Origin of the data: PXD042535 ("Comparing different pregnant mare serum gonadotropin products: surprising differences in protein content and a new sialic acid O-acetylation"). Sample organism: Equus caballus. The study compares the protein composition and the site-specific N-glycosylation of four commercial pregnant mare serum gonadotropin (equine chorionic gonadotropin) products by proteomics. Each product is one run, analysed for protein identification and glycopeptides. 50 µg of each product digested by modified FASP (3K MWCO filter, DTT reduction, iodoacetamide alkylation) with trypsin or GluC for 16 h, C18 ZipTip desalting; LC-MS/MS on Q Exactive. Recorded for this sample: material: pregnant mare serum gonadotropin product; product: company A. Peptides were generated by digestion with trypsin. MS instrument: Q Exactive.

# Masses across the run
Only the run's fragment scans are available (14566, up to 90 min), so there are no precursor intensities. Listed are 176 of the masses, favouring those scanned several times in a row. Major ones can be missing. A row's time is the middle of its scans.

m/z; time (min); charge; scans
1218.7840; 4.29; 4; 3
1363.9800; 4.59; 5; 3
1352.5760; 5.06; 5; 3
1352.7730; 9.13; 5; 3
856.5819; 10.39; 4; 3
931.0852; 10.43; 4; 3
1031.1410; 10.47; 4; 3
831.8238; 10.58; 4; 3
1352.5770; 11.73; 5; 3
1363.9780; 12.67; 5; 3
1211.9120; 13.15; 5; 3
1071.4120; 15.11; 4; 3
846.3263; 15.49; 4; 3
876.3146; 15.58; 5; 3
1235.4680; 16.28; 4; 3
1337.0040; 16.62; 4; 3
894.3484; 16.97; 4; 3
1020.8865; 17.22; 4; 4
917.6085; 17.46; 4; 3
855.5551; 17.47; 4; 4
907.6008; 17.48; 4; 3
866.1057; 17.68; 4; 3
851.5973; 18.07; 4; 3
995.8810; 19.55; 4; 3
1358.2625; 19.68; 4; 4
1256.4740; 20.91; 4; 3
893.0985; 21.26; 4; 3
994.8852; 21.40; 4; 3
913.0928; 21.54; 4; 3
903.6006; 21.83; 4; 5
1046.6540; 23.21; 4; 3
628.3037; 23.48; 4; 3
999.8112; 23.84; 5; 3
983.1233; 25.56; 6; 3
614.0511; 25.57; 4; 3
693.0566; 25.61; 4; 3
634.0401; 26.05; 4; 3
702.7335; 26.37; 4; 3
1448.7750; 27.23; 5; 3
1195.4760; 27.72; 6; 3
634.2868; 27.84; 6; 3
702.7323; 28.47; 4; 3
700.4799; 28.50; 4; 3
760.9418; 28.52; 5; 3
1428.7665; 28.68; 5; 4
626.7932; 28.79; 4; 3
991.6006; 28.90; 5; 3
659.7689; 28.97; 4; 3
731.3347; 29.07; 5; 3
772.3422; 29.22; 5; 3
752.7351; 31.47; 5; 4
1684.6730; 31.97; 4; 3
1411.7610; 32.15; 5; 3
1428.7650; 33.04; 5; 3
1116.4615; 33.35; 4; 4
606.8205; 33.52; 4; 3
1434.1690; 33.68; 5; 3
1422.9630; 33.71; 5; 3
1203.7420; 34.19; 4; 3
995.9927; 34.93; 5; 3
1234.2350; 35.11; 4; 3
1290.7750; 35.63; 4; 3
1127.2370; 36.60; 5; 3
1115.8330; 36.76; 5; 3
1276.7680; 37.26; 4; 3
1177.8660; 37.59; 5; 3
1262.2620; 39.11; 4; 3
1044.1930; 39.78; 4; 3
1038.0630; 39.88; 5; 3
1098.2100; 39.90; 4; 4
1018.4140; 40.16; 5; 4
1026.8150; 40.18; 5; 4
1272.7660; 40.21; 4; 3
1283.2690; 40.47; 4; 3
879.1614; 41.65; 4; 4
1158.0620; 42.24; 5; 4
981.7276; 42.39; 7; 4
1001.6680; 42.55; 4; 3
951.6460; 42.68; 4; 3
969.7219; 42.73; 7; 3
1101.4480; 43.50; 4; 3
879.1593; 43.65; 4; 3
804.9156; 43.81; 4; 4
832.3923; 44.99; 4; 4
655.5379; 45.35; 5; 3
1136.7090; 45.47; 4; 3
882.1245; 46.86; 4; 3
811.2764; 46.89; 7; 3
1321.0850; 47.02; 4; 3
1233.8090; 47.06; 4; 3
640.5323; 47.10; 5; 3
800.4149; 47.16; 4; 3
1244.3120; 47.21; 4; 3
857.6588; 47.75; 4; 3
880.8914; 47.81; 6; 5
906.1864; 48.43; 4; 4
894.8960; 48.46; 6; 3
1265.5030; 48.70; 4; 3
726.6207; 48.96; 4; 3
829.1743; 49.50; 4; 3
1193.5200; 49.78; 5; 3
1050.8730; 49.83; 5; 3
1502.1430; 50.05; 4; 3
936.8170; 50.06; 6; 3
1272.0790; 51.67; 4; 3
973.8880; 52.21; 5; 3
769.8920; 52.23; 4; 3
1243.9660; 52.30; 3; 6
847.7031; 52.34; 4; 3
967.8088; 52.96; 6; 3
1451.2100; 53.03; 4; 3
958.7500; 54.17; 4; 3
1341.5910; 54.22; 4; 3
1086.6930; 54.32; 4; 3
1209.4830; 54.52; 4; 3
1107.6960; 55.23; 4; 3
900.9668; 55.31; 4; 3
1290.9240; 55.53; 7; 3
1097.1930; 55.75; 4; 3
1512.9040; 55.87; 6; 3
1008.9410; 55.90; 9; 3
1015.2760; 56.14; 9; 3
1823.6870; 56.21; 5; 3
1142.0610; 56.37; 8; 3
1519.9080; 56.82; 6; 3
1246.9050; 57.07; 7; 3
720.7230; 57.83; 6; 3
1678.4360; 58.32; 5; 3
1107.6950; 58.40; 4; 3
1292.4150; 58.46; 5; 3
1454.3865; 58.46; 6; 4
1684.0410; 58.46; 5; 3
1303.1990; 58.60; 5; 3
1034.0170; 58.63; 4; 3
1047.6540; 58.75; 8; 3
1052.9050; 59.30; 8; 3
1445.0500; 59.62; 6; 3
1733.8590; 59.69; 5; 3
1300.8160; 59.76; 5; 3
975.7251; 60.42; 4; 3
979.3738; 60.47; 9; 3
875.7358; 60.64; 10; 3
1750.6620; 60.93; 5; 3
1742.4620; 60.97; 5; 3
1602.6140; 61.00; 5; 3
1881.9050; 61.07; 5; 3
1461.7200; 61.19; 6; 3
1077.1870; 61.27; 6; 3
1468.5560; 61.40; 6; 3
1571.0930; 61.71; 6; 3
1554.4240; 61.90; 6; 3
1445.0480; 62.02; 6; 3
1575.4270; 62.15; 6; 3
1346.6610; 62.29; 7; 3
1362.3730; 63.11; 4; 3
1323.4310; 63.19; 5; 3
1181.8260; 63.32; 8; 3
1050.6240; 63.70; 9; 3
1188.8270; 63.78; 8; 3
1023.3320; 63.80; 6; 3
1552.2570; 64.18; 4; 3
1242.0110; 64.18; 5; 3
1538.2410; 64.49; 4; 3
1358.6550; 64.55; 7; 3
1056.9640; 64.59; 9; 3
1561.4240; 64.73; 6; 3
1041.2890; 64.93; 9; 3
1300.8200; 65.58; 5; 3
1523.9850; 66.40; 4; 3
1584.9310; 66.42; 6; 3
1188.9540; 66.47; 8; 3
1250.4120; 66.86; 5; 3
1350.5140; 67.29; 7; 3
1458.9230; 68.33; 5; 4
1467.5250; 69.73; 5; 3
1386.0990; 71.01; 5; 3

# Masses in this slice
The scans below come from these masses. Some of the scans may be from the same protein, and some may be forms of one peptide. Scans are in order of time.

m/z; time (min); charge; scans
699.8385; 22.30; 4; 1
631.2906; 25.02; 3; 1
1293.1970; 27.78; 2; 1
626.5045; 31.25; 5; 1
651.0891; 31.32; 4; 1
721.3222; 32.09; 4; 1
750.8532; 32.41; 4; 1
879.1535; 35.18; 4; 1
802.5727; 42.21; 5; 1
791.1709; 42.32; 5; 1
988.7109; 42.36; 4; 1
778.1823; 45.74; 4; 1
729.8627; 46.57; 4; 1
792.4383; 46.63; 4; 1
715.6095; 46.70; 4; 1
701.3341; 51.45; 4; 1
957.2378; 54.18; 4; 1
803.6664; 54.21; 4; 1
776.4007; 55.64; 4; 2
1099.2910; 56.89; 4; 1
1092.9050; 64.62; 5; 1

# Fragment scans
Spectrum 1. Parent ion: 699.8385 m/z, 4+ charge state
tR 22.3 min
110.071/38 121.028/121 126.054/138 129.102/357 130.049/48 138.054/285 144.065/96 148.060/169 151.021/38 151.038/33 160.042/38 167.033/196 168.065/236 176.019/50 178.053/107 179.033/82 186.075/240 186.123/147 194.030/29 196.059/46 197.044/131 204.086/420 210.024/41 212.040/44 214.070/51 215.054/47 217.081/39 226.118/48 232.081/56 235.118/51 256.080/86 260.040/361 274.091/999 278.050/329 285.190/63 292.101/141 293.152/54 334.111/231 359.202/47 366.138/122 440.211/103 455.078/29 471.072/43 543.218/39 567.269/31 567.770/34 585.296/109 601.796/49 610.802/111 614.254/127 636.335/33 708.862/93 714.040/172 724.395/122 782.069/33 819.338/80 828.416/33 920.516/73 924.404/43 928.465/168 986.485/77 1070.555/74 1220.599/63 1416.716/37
Annotation: -
Ranking: unassigned

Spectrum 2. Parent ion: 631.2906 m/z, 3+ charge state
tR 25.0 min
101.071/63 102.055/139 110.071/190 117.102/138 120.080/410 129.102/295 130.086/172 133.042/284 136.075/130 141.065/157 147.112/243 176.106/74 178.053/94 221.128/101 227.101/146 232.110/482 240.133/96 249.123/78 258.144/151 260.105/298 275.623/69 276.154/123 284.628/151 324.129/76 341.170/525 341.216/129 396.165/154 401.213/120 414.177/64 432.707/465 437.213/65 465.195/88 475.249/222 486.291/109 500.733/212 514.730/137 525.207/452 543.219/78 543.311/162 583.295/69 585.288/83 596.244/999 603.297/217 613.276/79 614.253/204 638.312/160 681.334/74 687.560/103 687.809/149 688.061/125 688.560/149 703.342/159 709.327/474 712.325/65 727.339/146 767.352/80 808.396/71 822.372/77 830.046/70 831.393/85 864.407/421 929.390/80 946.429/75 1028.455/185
Annotation:
y1 +K 147.11
y5 475.25
y6 +Y 638.31
y7 +E 767.35
y8 +P 864.41
y8++ 432.71
y15++ 822.37
b2 +FT 249.12
b8 929.39
b8++ 465.20
b9 +V 1028.46
b9++ 514.73
y1-H2O 129.10
y1-NH3 130.09
a2 221.13
prec++ 946.43
imm(E) 102.06
imm(H) 110.07
imm(F) 120.08
imm(Y) 136.08
Ranking:
#1 FTDSHHFGVPEYPSSGK | 90%

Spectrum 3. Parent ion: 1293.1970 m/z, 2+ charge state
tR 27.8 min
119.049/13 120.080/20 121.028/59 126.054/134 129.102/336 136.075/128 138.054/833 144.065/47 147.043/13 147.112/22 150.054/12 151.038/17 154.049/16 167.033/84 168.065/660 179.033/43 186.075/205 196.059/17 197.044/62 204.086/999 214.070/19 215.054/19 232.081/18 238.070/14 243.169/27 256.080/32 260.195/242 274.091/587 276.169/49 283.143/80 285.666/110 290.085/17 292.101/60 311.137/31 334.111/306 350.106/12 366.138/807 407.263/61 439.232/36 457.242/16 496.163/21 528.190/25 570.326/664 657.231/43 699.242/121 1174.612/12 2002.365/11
Annotation: -
Ranking: none found

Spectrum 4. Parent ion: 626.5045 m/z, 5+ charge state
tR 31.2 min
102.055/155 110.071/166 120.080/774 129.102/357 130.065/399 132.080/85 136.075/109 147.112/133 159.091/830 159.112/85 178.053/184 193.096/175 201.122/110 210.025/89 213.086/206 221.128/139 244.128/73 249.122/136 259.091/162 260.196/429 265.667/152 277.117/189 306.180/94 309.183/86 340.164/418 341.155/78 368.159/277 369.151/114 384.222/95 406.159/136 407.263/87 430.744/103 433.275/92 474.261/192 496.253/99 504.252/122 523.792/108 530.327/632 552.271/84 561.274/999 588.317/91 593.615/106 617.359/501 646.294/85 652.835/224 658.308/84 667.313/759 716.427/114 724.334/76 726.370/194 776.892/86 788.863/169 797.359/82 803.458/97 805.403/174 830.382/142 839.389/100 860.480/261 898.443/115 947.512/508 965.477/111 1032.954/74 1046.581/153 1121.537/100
Annotation:
y1 +K 147.11
y4 +GTK 433.28
y5 +P 530.33
y5++ 265.67
y6 +S 617.36
y6++ 309.18
y7 +V 716.43
y8 +S 803.46
y9 +G 860.48
y9++ 430.74
y10 +S 947.51
y10++ 474.26
y11 +V 1046.58
y11++ 523.79
y12++ +E 588.32
y13++ +E 652.84
y14++ +F 726.37
y15++ +T 776.89
y16++ +G 805.40
y17++ +W 898.44
b4 369.15
b8 797.36
b10++ +PI 504.25
b11 +N 1121.54
b11++ 561.27
b13++ +PD 667.31
b15++ +WG 788.86
b16++ +T 839.39
y1-H2O 129.10
b11-H2O++ 552.27
b13-H2O++ 658.31
b16-H2O++ 830.38
b19-H2O++ 1032.95
a4 341.16
int(PD) 213.09
int(TF-CO) 221.13
int(VSG) 244.13
int(TF) 249.12
int(EE) 259.09
int(FE) 277.12
int(PGTK) 384.22
int(FEE) 406.16
imm(E) 102.06
imm(H) 110.07
imm(F) 120.08
imm(W) 159.09
Ranking:
#1 SSGHGNTRPINPDWGTFEEVSGSVSPGTKK | 99%

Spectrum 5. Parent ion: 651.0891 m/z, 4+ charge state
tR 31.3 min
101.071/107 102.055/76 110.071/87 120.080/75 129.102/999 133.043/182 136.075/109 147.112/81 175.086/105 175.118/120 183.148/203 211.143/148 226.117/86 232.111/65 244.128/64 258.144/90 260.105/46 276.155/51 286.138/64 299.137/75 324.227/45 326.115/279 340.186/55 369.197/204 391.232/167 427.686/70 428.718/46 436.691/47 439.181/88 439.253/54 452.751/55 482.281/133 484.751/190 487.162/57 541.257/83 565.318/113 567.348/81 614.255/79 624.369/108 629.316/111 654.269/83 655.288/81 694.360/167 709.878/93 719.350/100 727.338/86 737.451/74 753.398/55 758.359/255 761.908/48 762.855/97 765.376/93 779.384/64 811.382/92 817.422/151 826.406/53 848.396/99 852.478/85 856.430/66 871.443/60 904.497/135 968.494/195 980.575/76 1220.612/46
Annotation:
y1 +R 175.12
y3 +GH 369.20
y4 +L 482.28
y5 +M(ox) 629.32
y6 +E 758.36
y7 +L 871.44
y8 +P 968.49
y8++ 484.75
y13++ 762.86
y14++ +P 811.38
y14+++ 541.26
b3 +DGL 286.14
b6 +KPI 624.37
b7 +I 737.45
b8 +D 852.48
b9 +K 980.58
b13++ 709.88
b14++ +S 753.40
b15++ +Q 817.42
y5-CH4SO 565.32
y6-CH4SO 694.36
y8-CH4SO 904.50
y8-CH4SO++ 452.75
y14-CH4SO++ 779.38
a3 258.14
int(PII) 324.23
int(PLE) 340.19
int(PPED) 439.18
int(PIID) 439.25
int(PIIDK) 567.35
int(PPEDSQ) 654.27
imm(Q) 101.07
imm(E) 102.06
imm(H) 110.07
Ranking:
#1 DGLKPIIDKPPEDSQPLEM(ox)LGHR | 99%

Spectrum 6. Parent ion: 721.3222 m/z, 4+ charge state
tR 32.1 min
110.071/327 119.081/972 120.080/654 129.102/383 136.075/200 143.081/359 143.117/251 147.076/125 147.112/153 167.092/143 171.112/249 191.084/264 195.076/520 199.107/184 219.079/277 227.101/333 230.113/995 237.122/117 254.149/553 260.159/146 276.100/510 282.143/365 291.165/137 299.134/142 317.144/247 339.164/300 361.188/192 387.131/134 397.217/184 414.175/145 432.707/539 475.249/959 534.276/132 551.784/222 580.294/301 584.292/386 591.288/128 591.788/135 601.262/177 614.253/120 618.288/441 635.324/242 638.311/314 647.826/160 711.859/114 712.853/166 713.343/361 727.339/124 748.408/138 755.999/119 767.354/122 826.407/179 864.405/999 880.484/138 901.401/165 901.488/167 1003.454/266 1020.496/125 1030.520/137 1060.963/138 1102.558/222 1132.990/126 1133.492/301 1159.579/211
Annotation:
y1 +K 147.11
y3 +SG 291.17
y5 +PS 475.25
y6 +Y 638.31
y7 +E 767.35
y8 +P 864.41
y8++ 432.71
y10 +GV 1020.50
y16++ 901.40
y18++ +GF 1003.45
y19++ +D 1060.96
y21++ +GS 1132.99
b2 +TQ 230.11
b3 +S 317.14
b6 +MGL 618.29
y1-H2O 129.10
b3-H2O 299.13
b6-NH3 601.26
int(GL-CO) 143.12
int(GL) 171.11
int(SM-CO) 191.08
int(PE-CO) 199.11
int(SM) 219.08
int(PE) 227.10
int(GVP) 254.15
int(SMG) 276.10
imm(H) 110.07
imm(F) 120.08
imm(Y) 136.08
y21++ M+1 1133.49
Ranking:
#1 TQSMGLGSDGFTDSH(cam)HFGVPEYPSSGK | 35%
#2 TQSMGLGSDGFTDSHH(cam)FGVPEYPSSGK | 35%
#3 none of these | 30%

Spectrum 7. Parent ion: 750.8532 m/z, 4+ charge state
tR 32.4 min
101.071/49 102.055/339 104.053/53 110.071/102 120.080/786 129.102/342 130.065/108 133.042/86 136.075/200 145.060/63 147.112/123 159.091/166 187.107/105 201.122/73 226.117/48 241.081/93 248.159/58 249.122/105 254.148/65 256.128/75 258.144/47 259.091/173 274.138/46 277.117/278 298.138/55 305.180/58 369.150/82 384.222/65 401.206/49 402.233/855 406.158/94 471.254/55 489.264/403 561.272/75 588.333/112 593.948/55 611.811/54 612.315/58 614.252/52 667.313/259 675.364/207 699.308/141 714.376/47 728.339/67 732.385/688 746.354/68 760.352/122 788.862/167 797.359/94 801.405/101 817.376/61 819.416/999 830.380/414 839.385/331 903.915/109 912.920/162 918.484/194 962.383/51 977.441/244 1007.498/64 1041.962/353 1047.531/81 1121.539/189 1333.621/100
Compared with scan 4, this peptide measures about 128.10 Da lighter. Recurring here: that scan's b4, b8, b11, b11++, b13++, b15++, b16++ and y1. Shifted by that mass: that scan's y4 to 305.18 (y3 here), y5 to 402.23 (y4 here), y6 to 489.26 (y5 here), y7 to 588.33 (y6 here), y8 to 675.36 (y7 here).
Annotation:
y1 +K 147.11
y2 +T 248.16
y3 +G 305.18
y4 +P 402.23
y5 +S 489.26
y6 +V 588.33
y7 +S 675.36
y8 +G 732.39
y9 +S 819.42
y10 +V 918.48
y11 +E 1047.53
b4 369.15
b8 797.36
b10 +PI 1007.50
b11 +N 1121.54
b11++ 561.27
b13 +PD 1333.62
b13++ 667.31
b14++ +W 760.35
b15++ +G 788.86
b16++ +T 839.39
b17++ +F 912.92
b18++ +E 977.44
b19++ +E 1041.96
y1-H2O 129.10
y4-H2O 384.22
y5-H2O 471.25
y8-H2O 714.38
y9-H2O 801.41
y9-H2O++ 401.21
b16-H2O++ 830.38
b17-H2O++ 903.92
prec-H2O++++ 746.35
int(SG) 145.06
int(VS) 187.11
int(EE-H2O) 241.08
int(TF) 249.12
int(PGT) 256.13
int(EE) 259.09
int(SVS) 274.14
int(FE) 277.12
int(FEE) 406.16
imm(E) 102.06
imm(H) 110.07
imm(F) 120.08
imm(W) 159.09
Ranking:
#1 SSGHGNTRPINPDWGTFEEVSGSVSPGTK | 99%

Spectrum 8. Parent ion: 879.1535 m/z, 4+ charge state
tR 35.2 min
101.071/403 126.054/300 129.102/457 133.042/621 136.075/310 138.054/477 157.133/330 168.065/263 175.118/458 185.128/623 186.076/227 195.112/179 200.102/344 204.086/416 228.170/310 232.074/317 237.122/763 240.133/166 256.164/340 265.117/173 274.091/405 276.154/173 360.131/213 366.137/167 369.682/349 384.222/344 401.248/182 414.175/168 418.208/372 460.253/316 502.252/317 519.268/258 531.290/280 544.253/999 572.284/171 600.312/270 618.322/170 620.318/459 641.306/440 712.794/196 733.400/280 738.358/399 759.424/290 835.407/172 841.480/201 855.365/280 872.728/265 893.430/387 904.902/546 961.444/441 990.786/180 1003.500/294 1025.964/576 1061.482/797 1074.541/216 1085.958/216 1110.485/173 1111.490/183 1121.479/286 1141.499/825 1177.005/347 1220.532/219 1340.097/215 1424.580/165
Annotation:
y1 +R 175.12
y4 +C(cam)AL 519.27
y5 +T 620.32
y6 +L 733.40
y7 +C(cam) 893.43
y9 +GC(cam) 1110.49
y12 +PGC(cam) 1424.58
y12++ 712.79
y14++ +RE 855.37
y15++ +V 904.90
y16++ +L 961.44
y17++ +E 1025.96
y18++ +A 1061.48
y19++ +C(cam) 1141.50
y21++ +SA 1220.53
y24++ +PAA 1340.10
y27+++ +PPP 990.79
b2 +AL 185.13
b3 +A 256.16
b4 +Q 384.22
b5 +C(cam) 544.25
b6 +P 641.31
b7 +P 738.36
b8 +P 835.41
b10 +PA 1003.50
b11 +A 1074.54
a2 157.13
a3 228.17
int(PP) 195.11
int(AQ) 200.10
int(AC(cam)) 232.07
int(PAA) 240.13
int(AQC(cam)) 360.13
int(PPPPA) 460.25
int(PPPPAA) 531.29
imm(Q) 101.07
imm(C(cam)) 133.04
y9 M+1 1111.49
Ranking:
#1 ALAQC(cam)PPPPAASAC(cam)AELVREPGC(cam)GC(cam)C(cam)LTC(cam)ALR | 99%

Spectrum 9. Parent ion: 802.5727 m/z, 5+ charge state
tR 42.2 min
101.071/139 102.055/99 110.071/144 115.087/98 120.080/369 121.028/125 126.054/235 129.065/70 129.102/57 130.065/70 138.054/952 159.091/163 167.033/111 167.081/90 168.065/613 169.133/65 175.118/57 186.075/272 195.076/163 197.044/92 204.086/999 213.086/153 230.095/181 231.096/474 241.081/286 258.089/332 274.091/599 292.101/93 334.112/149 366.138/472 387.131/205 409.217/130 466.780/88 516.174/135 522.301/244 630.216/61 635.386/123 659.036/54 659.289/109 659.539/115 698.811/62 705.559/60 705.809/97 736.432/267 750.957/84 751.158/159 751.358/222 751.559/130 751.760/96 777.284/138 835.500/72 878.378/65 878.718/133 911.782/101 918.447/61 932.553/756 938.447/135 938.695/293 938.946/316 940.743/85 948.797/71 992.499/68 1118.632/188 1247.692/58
Annotation:
y1 +R 175.12
y3 +SF 409.22
y4 +L 522.30
y5 +I 635.39
y6 +T 736.43
y7 +V 835.50
y8 +P 932.55
y8++ 466.78
y9 +W 1118.63
y23+++ 911.78
y32^5 750.96
b4 516.17
b2-H2O 241.08
a1 102.06
a2 231.10
int(EPC(cam)) 387.13
int(PC(cam)EEGG) 630.22
imm(Q) 101.07
imm(H) 110.07
imm(F) 120.08
imm(W) 159.09
y32^5 M+1 751.16
y32^5 M+2 751.36
y32^5 M+3 751.56
Ranking:
#1 EEPC(cam)EEGGFLQSLHTH(cam)QDTQGTSHQWPVTILSFR | 10%
#2 EEPC(cam)EEGGFLQSLH(cam)THQDTQGTSHQWPVTILSFR | 10%
#3 EEPC(cam)EEGGFLQSLHTHQDTQGTSH(cam)QWPVTILSFR | 10%
#4 none of these | 70%

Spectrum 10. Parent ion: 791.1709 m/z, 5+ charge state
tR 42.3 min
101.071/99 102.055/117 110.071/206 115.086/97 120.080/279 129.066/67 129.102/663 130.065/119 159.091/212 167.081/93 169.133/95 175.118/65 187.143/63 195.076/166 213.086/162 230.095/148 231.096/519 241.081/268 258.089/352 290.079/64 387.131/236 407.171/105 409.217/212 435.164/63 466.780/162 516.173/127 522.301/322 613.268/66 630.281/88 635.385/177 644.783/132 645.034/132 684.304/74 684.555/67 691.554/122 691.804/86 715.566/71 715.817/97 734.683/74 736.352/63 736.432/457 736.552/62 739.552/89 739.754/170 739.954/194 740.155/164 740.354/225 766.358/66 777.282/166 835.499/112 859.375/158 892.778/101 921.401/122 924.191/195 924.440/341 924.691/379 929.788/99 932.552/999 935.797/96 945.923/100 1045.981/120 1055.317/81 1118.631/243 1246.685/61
Annotation:
y1 +R 175.12
y3 +SF 409.22
y4 +L 522.30
y5 +I 635.39
y6 +T 736.43
y7 +V 835.50
y8 +P 932.55
y8++ 466.78
y9 +W 1118.63
y10 +Q 1246.69
y23+++ 892.78
y32^5 739.55
b4 516.17
b2-H2O 241.08
a1 102.06
a2 231.10
int(PC(cam)-CO) 230.10
int(PC(cam)) 258.09
int(C(cam)E) 290.08
int(EPC(cam)) 387.13
imm(Q) 101.07
imm(H) 110.07
imm(F) 120.08
imm(W) 159.09
y32^5 M+1 739.75
y32^5 M+2 739.95
y32^5 M+3 740.16
Ranking:
#1 EEPC(cam)EEGGFLQSLHTHQDTQGTSHQWPVTILSFR | 90%

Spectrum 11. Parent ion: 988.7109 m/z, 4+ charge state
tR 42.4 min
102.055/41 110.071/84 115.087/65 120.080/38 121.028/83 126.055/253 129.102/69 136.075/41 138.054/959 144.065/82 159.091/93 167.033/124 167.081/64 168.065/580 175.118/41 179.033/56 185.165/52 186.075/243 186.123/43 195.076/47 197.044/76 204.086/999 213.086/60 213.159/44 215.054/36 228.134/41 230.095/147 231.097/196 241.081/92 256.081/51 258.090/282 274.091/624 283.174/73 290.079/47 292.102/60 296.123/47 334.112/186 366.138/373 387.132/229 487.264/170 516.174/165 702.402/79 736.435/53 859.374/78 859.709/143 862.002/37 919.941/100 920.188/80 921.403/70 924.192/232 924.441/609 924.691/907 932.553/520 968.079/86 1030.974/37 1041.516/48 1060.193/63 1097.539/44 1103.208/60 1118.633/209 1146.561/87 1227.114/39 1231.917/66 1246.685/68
Same neutral mass as scan 10, at another charge and at about the same time. Recurring here: scan 10's b4, y1, y6, y8, y9 and y10.
Annotation:
y1 +R 175.12
y6 736.44
y8 +PV 932.55
y9 +W 1118.63
y10 +Q 1246.69
y28+++ 1060.19
y29+++ +E 1103.21
y32+++ +PC(cam)E 1231.92
y32++++ 924.19
b4 516.17
b2-H2O 241.08
a1 102.06
a2 231.10
imm(H) 110.07
imm(F) 120.08
imm(W) 159.09
y32++++ M+1 924.44
y32++++ M+2 924.69
Ranking:
#1 EEPC(cam)EEGGFLQSLHTHQDTQGTSHQWPVTILSFR | 90%

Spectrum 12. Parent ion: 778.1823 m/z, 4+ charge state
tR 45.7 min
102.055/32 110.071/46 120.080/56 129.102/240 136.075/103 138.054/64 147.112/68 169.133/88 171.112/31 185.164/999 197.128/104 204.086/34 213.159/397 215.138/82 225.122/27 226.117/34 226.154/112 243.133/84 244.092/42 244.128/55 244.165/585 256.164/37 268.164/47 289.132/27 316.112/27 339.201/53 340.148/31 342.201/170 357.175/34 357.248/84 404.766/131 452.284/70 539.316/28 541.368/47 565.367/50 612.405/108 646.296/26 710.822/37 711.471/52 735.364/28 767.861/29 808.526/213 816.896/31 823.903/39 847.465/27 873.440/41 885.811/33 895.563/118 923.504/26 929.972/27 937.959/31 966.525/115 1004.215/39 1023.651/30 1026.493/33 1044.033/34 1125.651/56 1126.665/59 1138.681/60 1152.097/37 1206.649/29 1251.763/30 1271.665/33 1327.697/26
Annotation:
y1 +K 147.11
y2 +P 244.17
y3 +L 357.25
y5 +AI 541.37
y6 +A 612.41
y7 +V 711.47
y8 +P 808.53
y8++ 404.77
y9 +S 895.56
y10 +K 1023.65
y11 +D 1138.68
y12 +I 1251.76
y22+++ 847.47
y23+++ +D 885.81
y24+++ +L 923.50
y25+++ +E 966.53
y26+++ +I 1004.22
b2 +VI 213.16
b3 +E 342.20
b12++ 735.36
b13++ +Y 816.90
b14++ +I 873.44
b15++ +L 929.97
b17++ +ID 1044.03
y1-H2O 129.10
y2-H2O 226.15
a2 185.16
int(PV-CO) 169.13
int(VA) 171.11
int(PV) 197.13
int(IE-CO) 215.14
int(IE-H2O) 225.12
int(IE) 243.13
int(DQ) 244.09
int(DK) 244.13
int(AAI) 256.16
int(PVA) 268.16
int(PVAA) 339.20
int(LDQ) 357.18
int(PVAAI) 452.28
int(PVAAIL) 565.37
imm(E) 102.06
imm(H) 110.07
imm(Y) 136.08
Ranking:
#1 VIELDQYLDKDHYILIDKSPVAAILPK | 99%

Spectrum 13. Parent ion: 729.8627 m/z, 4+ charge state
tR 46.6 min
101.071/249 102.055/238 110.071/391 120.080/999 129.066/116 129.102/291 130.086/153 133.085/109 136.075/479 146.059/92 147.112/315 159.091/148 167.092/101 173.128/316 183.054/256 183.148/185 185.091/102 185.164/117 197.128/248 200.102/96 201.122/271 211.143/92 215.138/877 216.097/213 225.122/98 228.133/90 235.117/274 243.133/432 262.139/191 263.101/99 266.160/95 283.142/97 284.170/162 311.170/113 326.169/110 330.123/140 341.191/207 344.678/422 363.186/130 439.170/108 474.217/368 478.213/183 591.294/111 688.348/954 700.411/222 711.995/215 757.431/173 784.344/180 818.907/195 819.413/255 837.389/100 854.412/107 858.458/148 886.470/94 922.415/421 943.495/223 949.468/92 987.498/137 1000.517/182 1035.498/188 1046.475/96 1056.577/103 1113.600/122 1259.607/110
Annotation:
y1 +K 147.11
y2 +H(cam) 341.19
y5 +FLV 700.41
y6 +G 757.43
y7 +E 886.47
y8 +N 1000.52
y9 +L 1113.60
b2 +IS 201.12
y1-H2O 129.10
y1-NH3 130.09
b3-H2O 311.17
a2 173.13
int(VAG) 228.13
imm(Q) 101.07
imm(E) 102.06
imm(H) 110.07
imm(F) 120.08
Ranking:
#1 ISQAC(cam)ELHVAGFDFEVLNEGFLVH(cam)K | 25%
#2 none of these | 75%

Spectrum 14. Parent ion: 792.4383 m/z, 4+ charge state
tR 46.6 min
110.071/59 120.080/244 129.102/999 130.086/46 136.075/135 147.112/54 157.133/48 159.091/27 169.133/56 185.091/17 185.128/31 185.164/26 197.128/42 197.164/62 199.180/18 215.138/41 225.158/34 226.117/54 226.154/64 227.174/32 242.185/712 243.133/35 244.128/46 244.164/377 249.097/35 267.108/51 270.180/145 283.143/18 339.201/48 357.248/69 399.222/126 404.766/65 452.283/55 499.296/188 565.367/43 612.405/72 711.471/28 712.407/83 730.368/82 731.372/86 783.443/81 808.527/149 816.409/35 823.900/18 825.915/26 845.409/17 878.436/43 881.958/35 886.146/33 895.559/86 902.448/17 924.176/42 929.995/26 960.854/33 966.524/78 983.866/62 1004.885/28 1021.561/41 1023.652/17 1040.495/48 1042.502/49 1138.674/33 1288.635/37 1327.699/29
Annotation:
y1 +K 147.11
y2 +P 244.16
y3 +L 357.25
y6 +AAI 612.41
y7 +V 711.47
y8 +P 808.53
y8++ 404.77
y9 +S 895.56
y10 +K 1023.65
y11 +D 1138.67
y25+++ 966.52
b2 +(cam)-VI 270.18
b3 +E 399.22
b13++ 845.41
y1-NH3 130.09
y2-H2O 226.15
a1 129.10
a2 242.19
int(AI-CO) 157.13
int(PV-CO) 169.13
int(SP) 185.09
int(AI) 185.13
int(PV) 197.13
int(IL-CO) 199.18
int(IE-CO) 215.14
int(IL) 227.17
int(IE) 243.13
int(DK) 244.13
int(PVAA) 339.20
int(PVAAI) 452.28
int(PVAAIL) 565.37
imm(H) 110.07
imm(Y) 136.08
Ranking:
#1 (cam)-VIELDQYLDKDHYILIDKSPVAAILPK | 35%
#2 none of these | 65%

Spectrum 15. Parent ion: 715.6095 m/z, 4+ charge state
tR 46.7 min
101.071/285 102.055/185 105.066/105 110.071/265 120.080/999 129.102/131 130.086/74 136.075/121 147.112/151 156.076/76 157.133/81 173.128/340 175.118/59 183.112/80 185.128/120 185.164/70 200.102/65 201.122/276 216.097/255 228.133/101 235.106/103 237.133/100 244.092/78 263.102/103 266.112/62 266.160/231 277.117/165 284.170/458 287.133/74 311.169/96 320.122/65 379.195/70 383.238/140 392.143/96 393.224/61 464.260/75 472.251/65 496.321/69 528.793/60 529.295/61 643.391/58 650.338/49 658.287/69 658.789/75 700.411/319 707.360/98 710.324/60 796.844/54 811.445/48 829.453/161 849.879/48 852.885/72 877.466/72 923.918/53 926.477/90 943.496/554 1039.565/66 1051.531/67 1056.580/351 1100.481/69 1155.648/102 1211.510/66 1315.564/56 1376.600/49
Annotation:
y1 +K 147.11
y2 +H 284.17
y3 +V 383.24
y4 +L 496.32
y5 +F 643.39
y6 +G 700.41
y7 +E 829.45
y8 +N 943.50
y8++ 472.25
y9 +L 1056.58
y9++ 528.79
y10 +V 1155.65
b2 +IS 201.12
b15++ 852.89
y1-H2O 129.10
y1-NH3 130.09
y2-H2O 266.16
y7-H2O 811.45
y8-NH3 926.48
b2-H2O 183.11
b3-H2O 311.17
a2 173.13
int(QA) 200.10
int(SQ) 216.10
int(LN) 228.13
int(FD-CO) 235.11
int(HV) 237.13
int(NE) 244.09
int(FD) 263.10
int(FE) 277.12
int(SQA) 287.13
int(GFD) 320.12
int(DFE) 392.14
imm(Q) 101.07
imm(E) 102.06
imm(H) 110.07
imm(F) 120.08
y9++ M+1 529.30
Ranking:
#1 ISQAC(cam)ELHVAGFDFEVLNEGFLVHK | 90%

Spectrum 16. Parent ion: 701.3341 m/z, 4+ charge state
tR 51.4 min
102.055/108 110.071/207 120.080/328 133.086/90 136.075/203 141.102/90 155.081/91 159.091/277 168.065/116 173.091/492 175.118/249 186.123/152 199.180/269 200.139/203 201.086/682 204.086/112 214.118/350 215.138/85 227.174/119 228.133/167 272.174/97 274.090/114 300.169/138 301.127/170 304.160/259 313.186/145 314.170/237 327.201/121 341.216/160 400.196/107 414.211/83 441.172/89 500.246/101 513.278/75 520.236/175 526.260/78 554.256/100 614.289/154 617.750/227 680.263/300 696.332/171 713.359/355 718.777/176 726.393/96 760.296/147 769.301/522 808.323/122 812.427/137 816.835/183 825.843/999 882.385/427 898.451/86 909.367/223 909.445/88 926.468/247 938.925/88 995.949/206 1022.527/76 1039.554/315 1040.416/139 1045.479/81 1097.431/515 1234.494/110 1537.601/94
Annotation:
y1 +R 175.12
y2 +E 304.16
y4 +SE 520.24
y5 +C(cam) 680.26
y6 +Q 808.32
y7 +T 909.37
y8 +M 1040.42
y9 +G 1097.43
y10 +H 1234.49
y10++ 617.75
y12++ +SD 718.78
y13 +T 1537.60
y13++ 769.30
y14++ +I 825.84
y15++ +I 882.39
y16++ +L 938.93
y17++ +N 995.95
y18++ +V 1045.48
b2 +AE 201.09
b3 +L 314.17
b4 +W 500.25
b5 +N 614.29
b6 +V 713.36
b7 +V 812.43
b8 +N 926.47
b9 +L 1039.55
y13-H2O++ 760.30
y14-H2O++ 816.84
b6-NH3 696.33
b8-NH3 909.45
b9-NH3 1022.53
a2 173.09
int(NV-CO) 186.12
int(LI-CO) 199.18
int(NL-CO) 200.14
int(NV) 214.12
int(IT) 215.14
int(LI) 227.17
int(NL) 228.13
int(LW-CO) 272.17
int(LW) 300.17
int(WN) 301.13
int(NVV) 313.19
int(VNL) 327.20
int(NLI) 341.22
int(WNV) 400.20
int(LWN) 414.21
int(TSDH) 441.17
int(LWNV) 513.28
imm(E) 102.06
imm(H) 110.07
imm(W) 159.09
Ranking:
#1 AELWNVVNLIITSDHGMTQC(cam)SEER | 99%

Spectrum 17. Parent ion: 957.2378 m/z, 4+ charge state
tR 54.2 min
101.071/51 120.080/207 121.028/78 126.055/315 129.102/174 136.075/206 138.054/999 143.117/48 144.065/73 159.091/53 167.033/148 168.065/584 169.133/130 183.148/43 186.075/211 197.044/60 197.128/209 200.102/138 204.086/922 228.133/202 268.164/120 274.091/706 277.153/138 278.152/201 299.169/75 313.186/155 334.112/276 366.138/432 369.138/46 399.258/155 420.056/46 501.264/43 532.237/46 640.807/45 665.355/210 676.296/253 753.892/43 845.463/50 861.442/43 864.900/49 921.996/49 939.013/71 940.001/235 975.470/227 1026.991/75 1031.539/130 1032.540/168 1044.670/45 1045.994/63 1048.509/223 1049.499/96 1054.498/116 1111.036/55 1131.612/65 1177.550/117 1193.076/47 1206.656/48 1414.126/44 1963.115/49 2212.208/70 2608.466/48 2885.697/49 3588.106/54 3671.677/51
Annotation:
y2 +MK 278.15
y6 676.30
y9 +PFK 1048.51
y10 +E 1177.55
y18++ 975.47
y20++ +GT 1054.50
y21++ +L 1111.04
b7 861.44
b9 +GI 1031.54
b12++ +VQA 665.36
b17++ 939.01
y1-H2O 129.10
y20-NH3++ 1045.99
a2 143.12
int(VQA) 299.17
int(QAL) 313.19
int(PASFE) 532.24
imm(Q) 101.07
imm(F) 120.08
imm(Y) 136.08
b9 M+1 1032.54
Ranking:
#1 GIC(cam)QRFVGIVQALYLGTPASFEAAVEPFKPDADMK | 90%

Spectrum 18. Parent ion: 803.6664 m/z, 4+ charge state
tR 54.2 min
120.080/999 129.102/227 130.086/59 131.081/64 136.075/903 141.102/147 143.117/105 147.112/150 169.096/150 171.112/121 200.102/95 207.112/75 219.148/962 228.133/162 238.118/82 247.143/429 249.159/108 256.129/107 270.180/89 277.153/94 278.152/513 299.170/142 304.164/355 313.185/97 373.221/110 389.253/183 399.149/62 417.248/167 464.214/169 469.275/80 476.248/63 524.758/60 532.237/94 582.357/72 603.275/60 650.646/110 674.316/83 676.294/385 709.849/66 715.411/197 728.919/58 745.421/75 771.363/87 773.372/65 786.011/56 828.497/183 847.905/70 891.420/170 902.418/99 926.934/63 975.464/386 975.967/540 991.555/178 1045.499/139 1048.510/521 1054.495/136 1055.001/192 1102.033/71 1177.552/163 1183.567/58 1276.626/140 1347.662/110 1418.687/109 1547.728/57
Against scan 17, the neutral mass is about 614.29 Da lighter. Recurring here: that scan's y2, y6, y9, y10, y18++ and y20++. Moved by the same mass: scan 17's b9 to 417.25 (b4 here).
Annotation:
y1 +K 147.11
y2 +M 278.15
y4 +AD 464.21
y6 +PD 676.29
y9 +PFK 1048.51
y9++ 524.76
y10 +E 1177.55
y11 +V 1276.63
y12 +A 1347.66
y13 +A 1418.69
y13++ 709.85
y14 +E 1547.73
y15++ +F 847.91
y16++ +S 891.42
y17++ +A 926.93
y18++ +P 975.46
y18+++ 650.65
y20++ +GT 1054.50
b2 +FV 247.14
b3 +G 304.16
b4 +I 417.25
b7 +VQA 715.41
b8 +L 828.50
b9 +Y 991.56
y1-H2O 129.10
y1-NH3 130.09
y20-H2O++ 1045.50
y21-H2O++ 1102.03
y22-H2O++ 1183.57
a2 219.15
a4 389.25
int(PA-CO) 141.10
int(GI-CO) 143.12
int(PA) 169.10
int(GI) 171.11
int(QA) 200.10
int(VQ) 228.13
int(GTP-H2O) 238.12
int(LY-CO) 249.16
int(GTP) 256.13
int(VGI) 270.18
int(LY) 277.15
int(VQA) 299.17
int(QAL) 313.19
int(PFK) 373.22
int(PDAD) 399.15
int(QALY) 476.25
int(PASFE) 532.24
int(PASFEA) 603.28
imm(F) 120.08
imm(Y) 136.08
y18++ M+1 975.97
y20++ M+1 1055.00
Ranking:
#1 FVGIVQALYLGTPASFEAAVEPFKPDADMK | 99%

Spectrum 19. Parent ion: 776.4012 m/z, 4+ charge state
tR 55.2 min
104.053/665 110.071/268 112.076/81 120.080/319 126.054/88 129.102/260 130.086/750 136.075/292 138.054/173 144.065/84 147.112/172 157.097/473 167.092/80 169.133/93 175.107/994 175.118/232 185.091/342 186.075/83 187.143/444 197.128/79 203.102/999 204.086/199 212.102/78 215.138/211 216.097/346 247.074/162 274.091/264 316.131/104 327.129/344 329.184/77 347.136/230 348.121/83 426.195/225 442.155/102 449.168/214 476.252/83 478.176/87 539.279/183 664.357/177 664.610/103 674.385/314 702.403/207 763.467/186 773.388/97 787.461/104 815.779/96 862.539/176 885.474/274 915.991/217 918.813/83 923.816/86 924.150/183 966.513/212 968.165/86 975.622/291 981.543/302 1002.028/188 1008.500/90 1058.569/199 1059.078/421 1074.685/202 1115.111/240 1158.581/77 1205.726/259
Annotation:
y1 +R 175.12
y6 674.39
y7 +L 787.46
y8 +H(cam) 981.54
y16++ 915.99
y17++ +T 966.51
y18++ +A 1002.03
y19++ +L 1058.57
y20++ +I 1115.11
y24+++ 885.47
y25+++ +D 923.82
b2 +TT 203.10
b4 +MD 449.17
y6-NH3++ 329.18
b2-H2O 185.09
b3-H2O 316.13
a2 175.11
int(PN) 212.10
int(MD) 247.07
int(DPN) 327.13
int(TMD) 348.12
int(PNDV) 426.20
int(DPND) 442.16
int(PNDVI) 539.28
imm(M) 104.05
imm(H) 110.07
y25+++ M+1 924.15
y19++ M+1 1059.08
Ranking:
#1 TTMDPNDVILATHASVDNLLH(cam)LSGLLER | 40%
#2 none of these | 60%

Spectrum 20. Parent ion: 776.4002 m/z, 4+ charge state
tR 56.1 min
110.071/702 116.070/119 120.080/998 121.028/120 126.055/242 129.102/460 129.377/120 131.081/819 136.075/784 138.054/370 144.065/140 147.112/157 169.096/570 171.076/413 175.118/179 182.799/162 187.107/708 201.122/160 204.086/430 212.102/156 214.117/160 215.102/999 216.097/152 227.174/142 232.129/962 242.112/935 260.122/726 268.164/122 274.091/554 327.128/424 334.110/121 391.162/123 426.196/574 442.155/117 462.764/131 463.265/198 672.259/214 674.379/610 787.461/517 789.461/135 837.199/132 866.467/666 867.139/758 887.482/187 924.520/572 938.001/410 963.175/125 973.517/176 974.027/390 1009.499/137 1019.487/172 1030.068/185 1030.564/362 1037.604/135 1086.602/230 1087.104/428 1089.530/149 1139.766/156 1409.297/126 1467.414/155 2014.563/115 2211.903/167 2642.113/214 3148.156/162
Annotation:
y1 +R 175.12
y6 674.38
y7 +L 787.46
y8 +H 924.52
y8++ 462.76
y9 +L 1037.60
y16++ 887.48
y17++ +T 938.00
y18++ +A 973.52
y19++ +L 1030.07
y20++ +I 1086.60
y24+++ 866.47
b2 +(cam)-TT 260.12
b3 +M 391.16
b2-H2O 242.11
a1 131.08
a2 232.13
int(DPN) 327.13
int(PNDV) 426.20
int(DPND) 442.16
imm(H) 110.07
y18++ M+1 974.03
y19++ M+1 1030.56
y20++ M+1 1087.10
Ranking:
#1 (cam)-TTMDPNDVILATHASVDNLLHLSGLLER | 35%
#2 none of these | 65%

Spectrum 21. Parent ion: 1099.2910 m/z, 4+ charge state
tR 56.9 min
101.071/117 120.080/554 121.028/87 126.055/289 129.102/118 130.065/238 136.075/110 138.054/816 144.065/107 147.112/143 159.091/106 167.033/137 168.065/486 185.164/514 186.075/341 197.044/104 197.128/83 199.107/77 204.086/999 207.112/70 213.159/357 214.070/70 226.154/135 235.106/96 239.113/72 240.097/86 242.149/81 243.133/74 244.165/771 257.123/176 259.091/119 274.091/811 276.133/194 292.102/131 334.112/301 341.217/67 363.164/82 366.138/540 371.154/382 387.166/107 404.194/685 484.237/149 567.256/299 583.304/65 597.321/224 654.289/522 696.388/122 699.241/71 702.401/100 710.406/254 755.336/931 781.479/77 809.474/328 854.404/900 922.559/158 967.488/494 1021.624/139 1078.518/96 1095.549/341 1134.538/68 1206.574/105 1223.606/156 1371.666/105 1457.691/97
Annotation:
y1 +K 147.11
y2 +P 244.17
y3 +C(cam) 404.19
y4 +Y 567.26
y5 +S 654.29
y6 +T 755.34
y7 +V 854.40
y8 +L 967.49
y9 +Q 1095.55
y10 +Q 1223.61
y12 +SF 1457.69
b2 +VL 213.16
b6 583.30
b7 +L 696.39
b8 +L 809.47
b9 +L 922.56
b10 +V 1021.62
y1-H2O 129.10
y2-H2O 226.15
y3-NH3 387.17
y9-NH3 1078.52
y10-NH3 1206.57
a2 185.16
a8 781.48
int(PT) 199.11
int(SF-CO) 207.11
int(SF) 235.11
int(QL) 242.15
int(EL) 243.13
int(QQ) 257.12
int(EE) 259.09
int(FQ) 276.13
int(QLV) 341.22
int(SFQ) 363.16
int(PTGD) 371.15
int(PTGDL) 484.24
int(PTGDLL) 597.32
imm(Q) 101.07
imm(F) 120.08
imm(Y) 136.08
imm(W) 159.09
Ranking:
#1 VLPTGDLLLVGSQQELGHFQC(cam)WSLEESFQQLVTSYC(cam)PK | 90%

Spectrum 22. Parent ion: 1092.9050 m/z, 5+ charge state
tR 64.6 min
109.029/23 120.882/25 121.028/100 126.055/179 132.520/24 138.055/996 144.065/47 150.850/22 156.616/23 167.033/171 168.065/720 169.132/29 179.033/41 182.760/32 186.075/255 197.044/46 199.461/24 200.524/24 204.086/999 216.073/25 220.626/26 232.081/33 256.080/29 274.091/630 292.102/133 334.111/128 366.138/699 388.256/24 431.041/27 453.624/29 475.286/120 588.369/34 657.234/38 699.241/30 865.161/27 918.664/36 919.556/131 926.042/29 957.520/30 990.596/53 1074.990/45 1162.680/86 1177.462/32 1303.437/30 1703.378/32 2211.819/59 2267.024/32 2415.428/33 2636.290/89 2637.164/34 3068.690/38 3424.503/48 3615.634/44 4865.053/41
Annotation: -
Ranking: no reliable match

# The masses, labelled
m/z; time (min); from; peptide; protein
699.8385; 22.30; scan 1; unlabelled; -
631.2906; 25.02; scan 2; FTDSHHFGVPEYPSSGK; FGA
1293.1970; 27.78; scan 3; unlabelled; -
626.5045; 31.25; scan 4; SSGHGNTRPINPDWGTFEEVSGSVSPGTKK; FGA
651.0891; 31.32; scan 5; DGLKPIIDKPPEDSQPLEM(ox)LGHR; ITIH1
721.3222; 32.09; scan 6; TQSMGLGSDGFTDSH(cam)HFGVPEYPSSGK (only a guess); FGA, if the peptide is right
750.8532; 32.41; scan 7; SSGHGNTRPINPDWGTFEEVSGSVSPGTK; FGA
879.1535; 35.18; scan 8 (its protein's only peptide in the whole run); ALAQC(cam)PPPPAASAC(cam)AELVREPGC(cam)GC(cam)C(cam)LTC(cam)ALR; IGFBP3 (rests on one peptide)
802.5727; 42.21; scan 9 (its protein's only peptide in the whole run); EEPC(cam)EEGGFLQSLHTH(cam)QDTQGTSHQWPVTILSFR (only a guess); MYRF, if the peptide is right (rests on one peptide)
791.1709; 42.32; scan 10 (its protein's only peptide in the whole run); EEPC(cam)EEGGFLQSLHTHQDTQGTSHQWPVTILSFR; MYRF (rests on one peptide)
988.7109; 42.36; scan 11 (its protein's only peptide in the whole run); EEPC(cam)EEGGFLQSLHTHQDTQGTSHQWPVTILSFR; MYRF (rests on one peptide)
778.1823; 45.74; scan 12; VIELDQYLDKDHYILIDKSPVAAILPK; ENPP5
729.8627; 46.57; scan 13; ISQAC(cam)ELHVAGFDFEVLNEGFLVH(cam)K (only a guess); B4GAT1, if the peptide is right
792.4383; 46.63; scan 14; (cam)-VIELDQYLDKDHYILIDKSPVAAILPK (only a guess); ENPP5, if the peptide is right
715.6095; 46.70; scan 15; ISQAC(cam)ELHVAGFDFEVLNEGFLVHK; B4GAT1
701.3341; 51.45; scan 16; AELWNVVNLIITSDHGMTQC(cam)SEER; ENPP5
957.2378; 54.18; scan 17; GIC(cam)QRFVGIVQALYLGTPASFEAAVEPFKPDADMK; Uteroglobin (A0A9L0R2T0)
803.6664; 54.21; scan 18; FVGIVQALYLGTPASFEAAVEPFKPDADMK; Uteroglobin (A0A9L0R2T0)
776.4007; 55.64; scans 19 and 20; TTMDPNDVILATHASVDNLLH(cam)LSGLLER (only a guess); B4GAT1, if the peptide is right
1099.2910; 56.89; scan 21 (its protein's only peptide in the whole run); VLPTGDLLLVGSQQELGHFQC(cam)WSLEESFQQLVTSYC(cam)PK; SEMA4B (rests on one peptide)
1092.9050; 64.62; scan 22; unlabelled; -

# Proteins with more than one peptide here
- Scans 2, 4 and 7: 3 peptides of Fibrinogen alpha chain (FGA, A0A3Q2HTG2). These scans cover residues 503-532 and 646-662 of its 733 residues. Scan 6 may belong here too.
- Scans 12 and 16: 2 peptides of Ectonucleotide pyrophosphatase/phosphodiesterase family member 5 (ENPP5, A0A3Q2HFH0). These scans cover residues 225-275 of its 477 residues. Scan 14 may belong here too.
- Scans 17 and 18: 2 peptides of Uteroglobin (A0A9L0R2T0). These scans cover residues 113-147 of its 205 residues.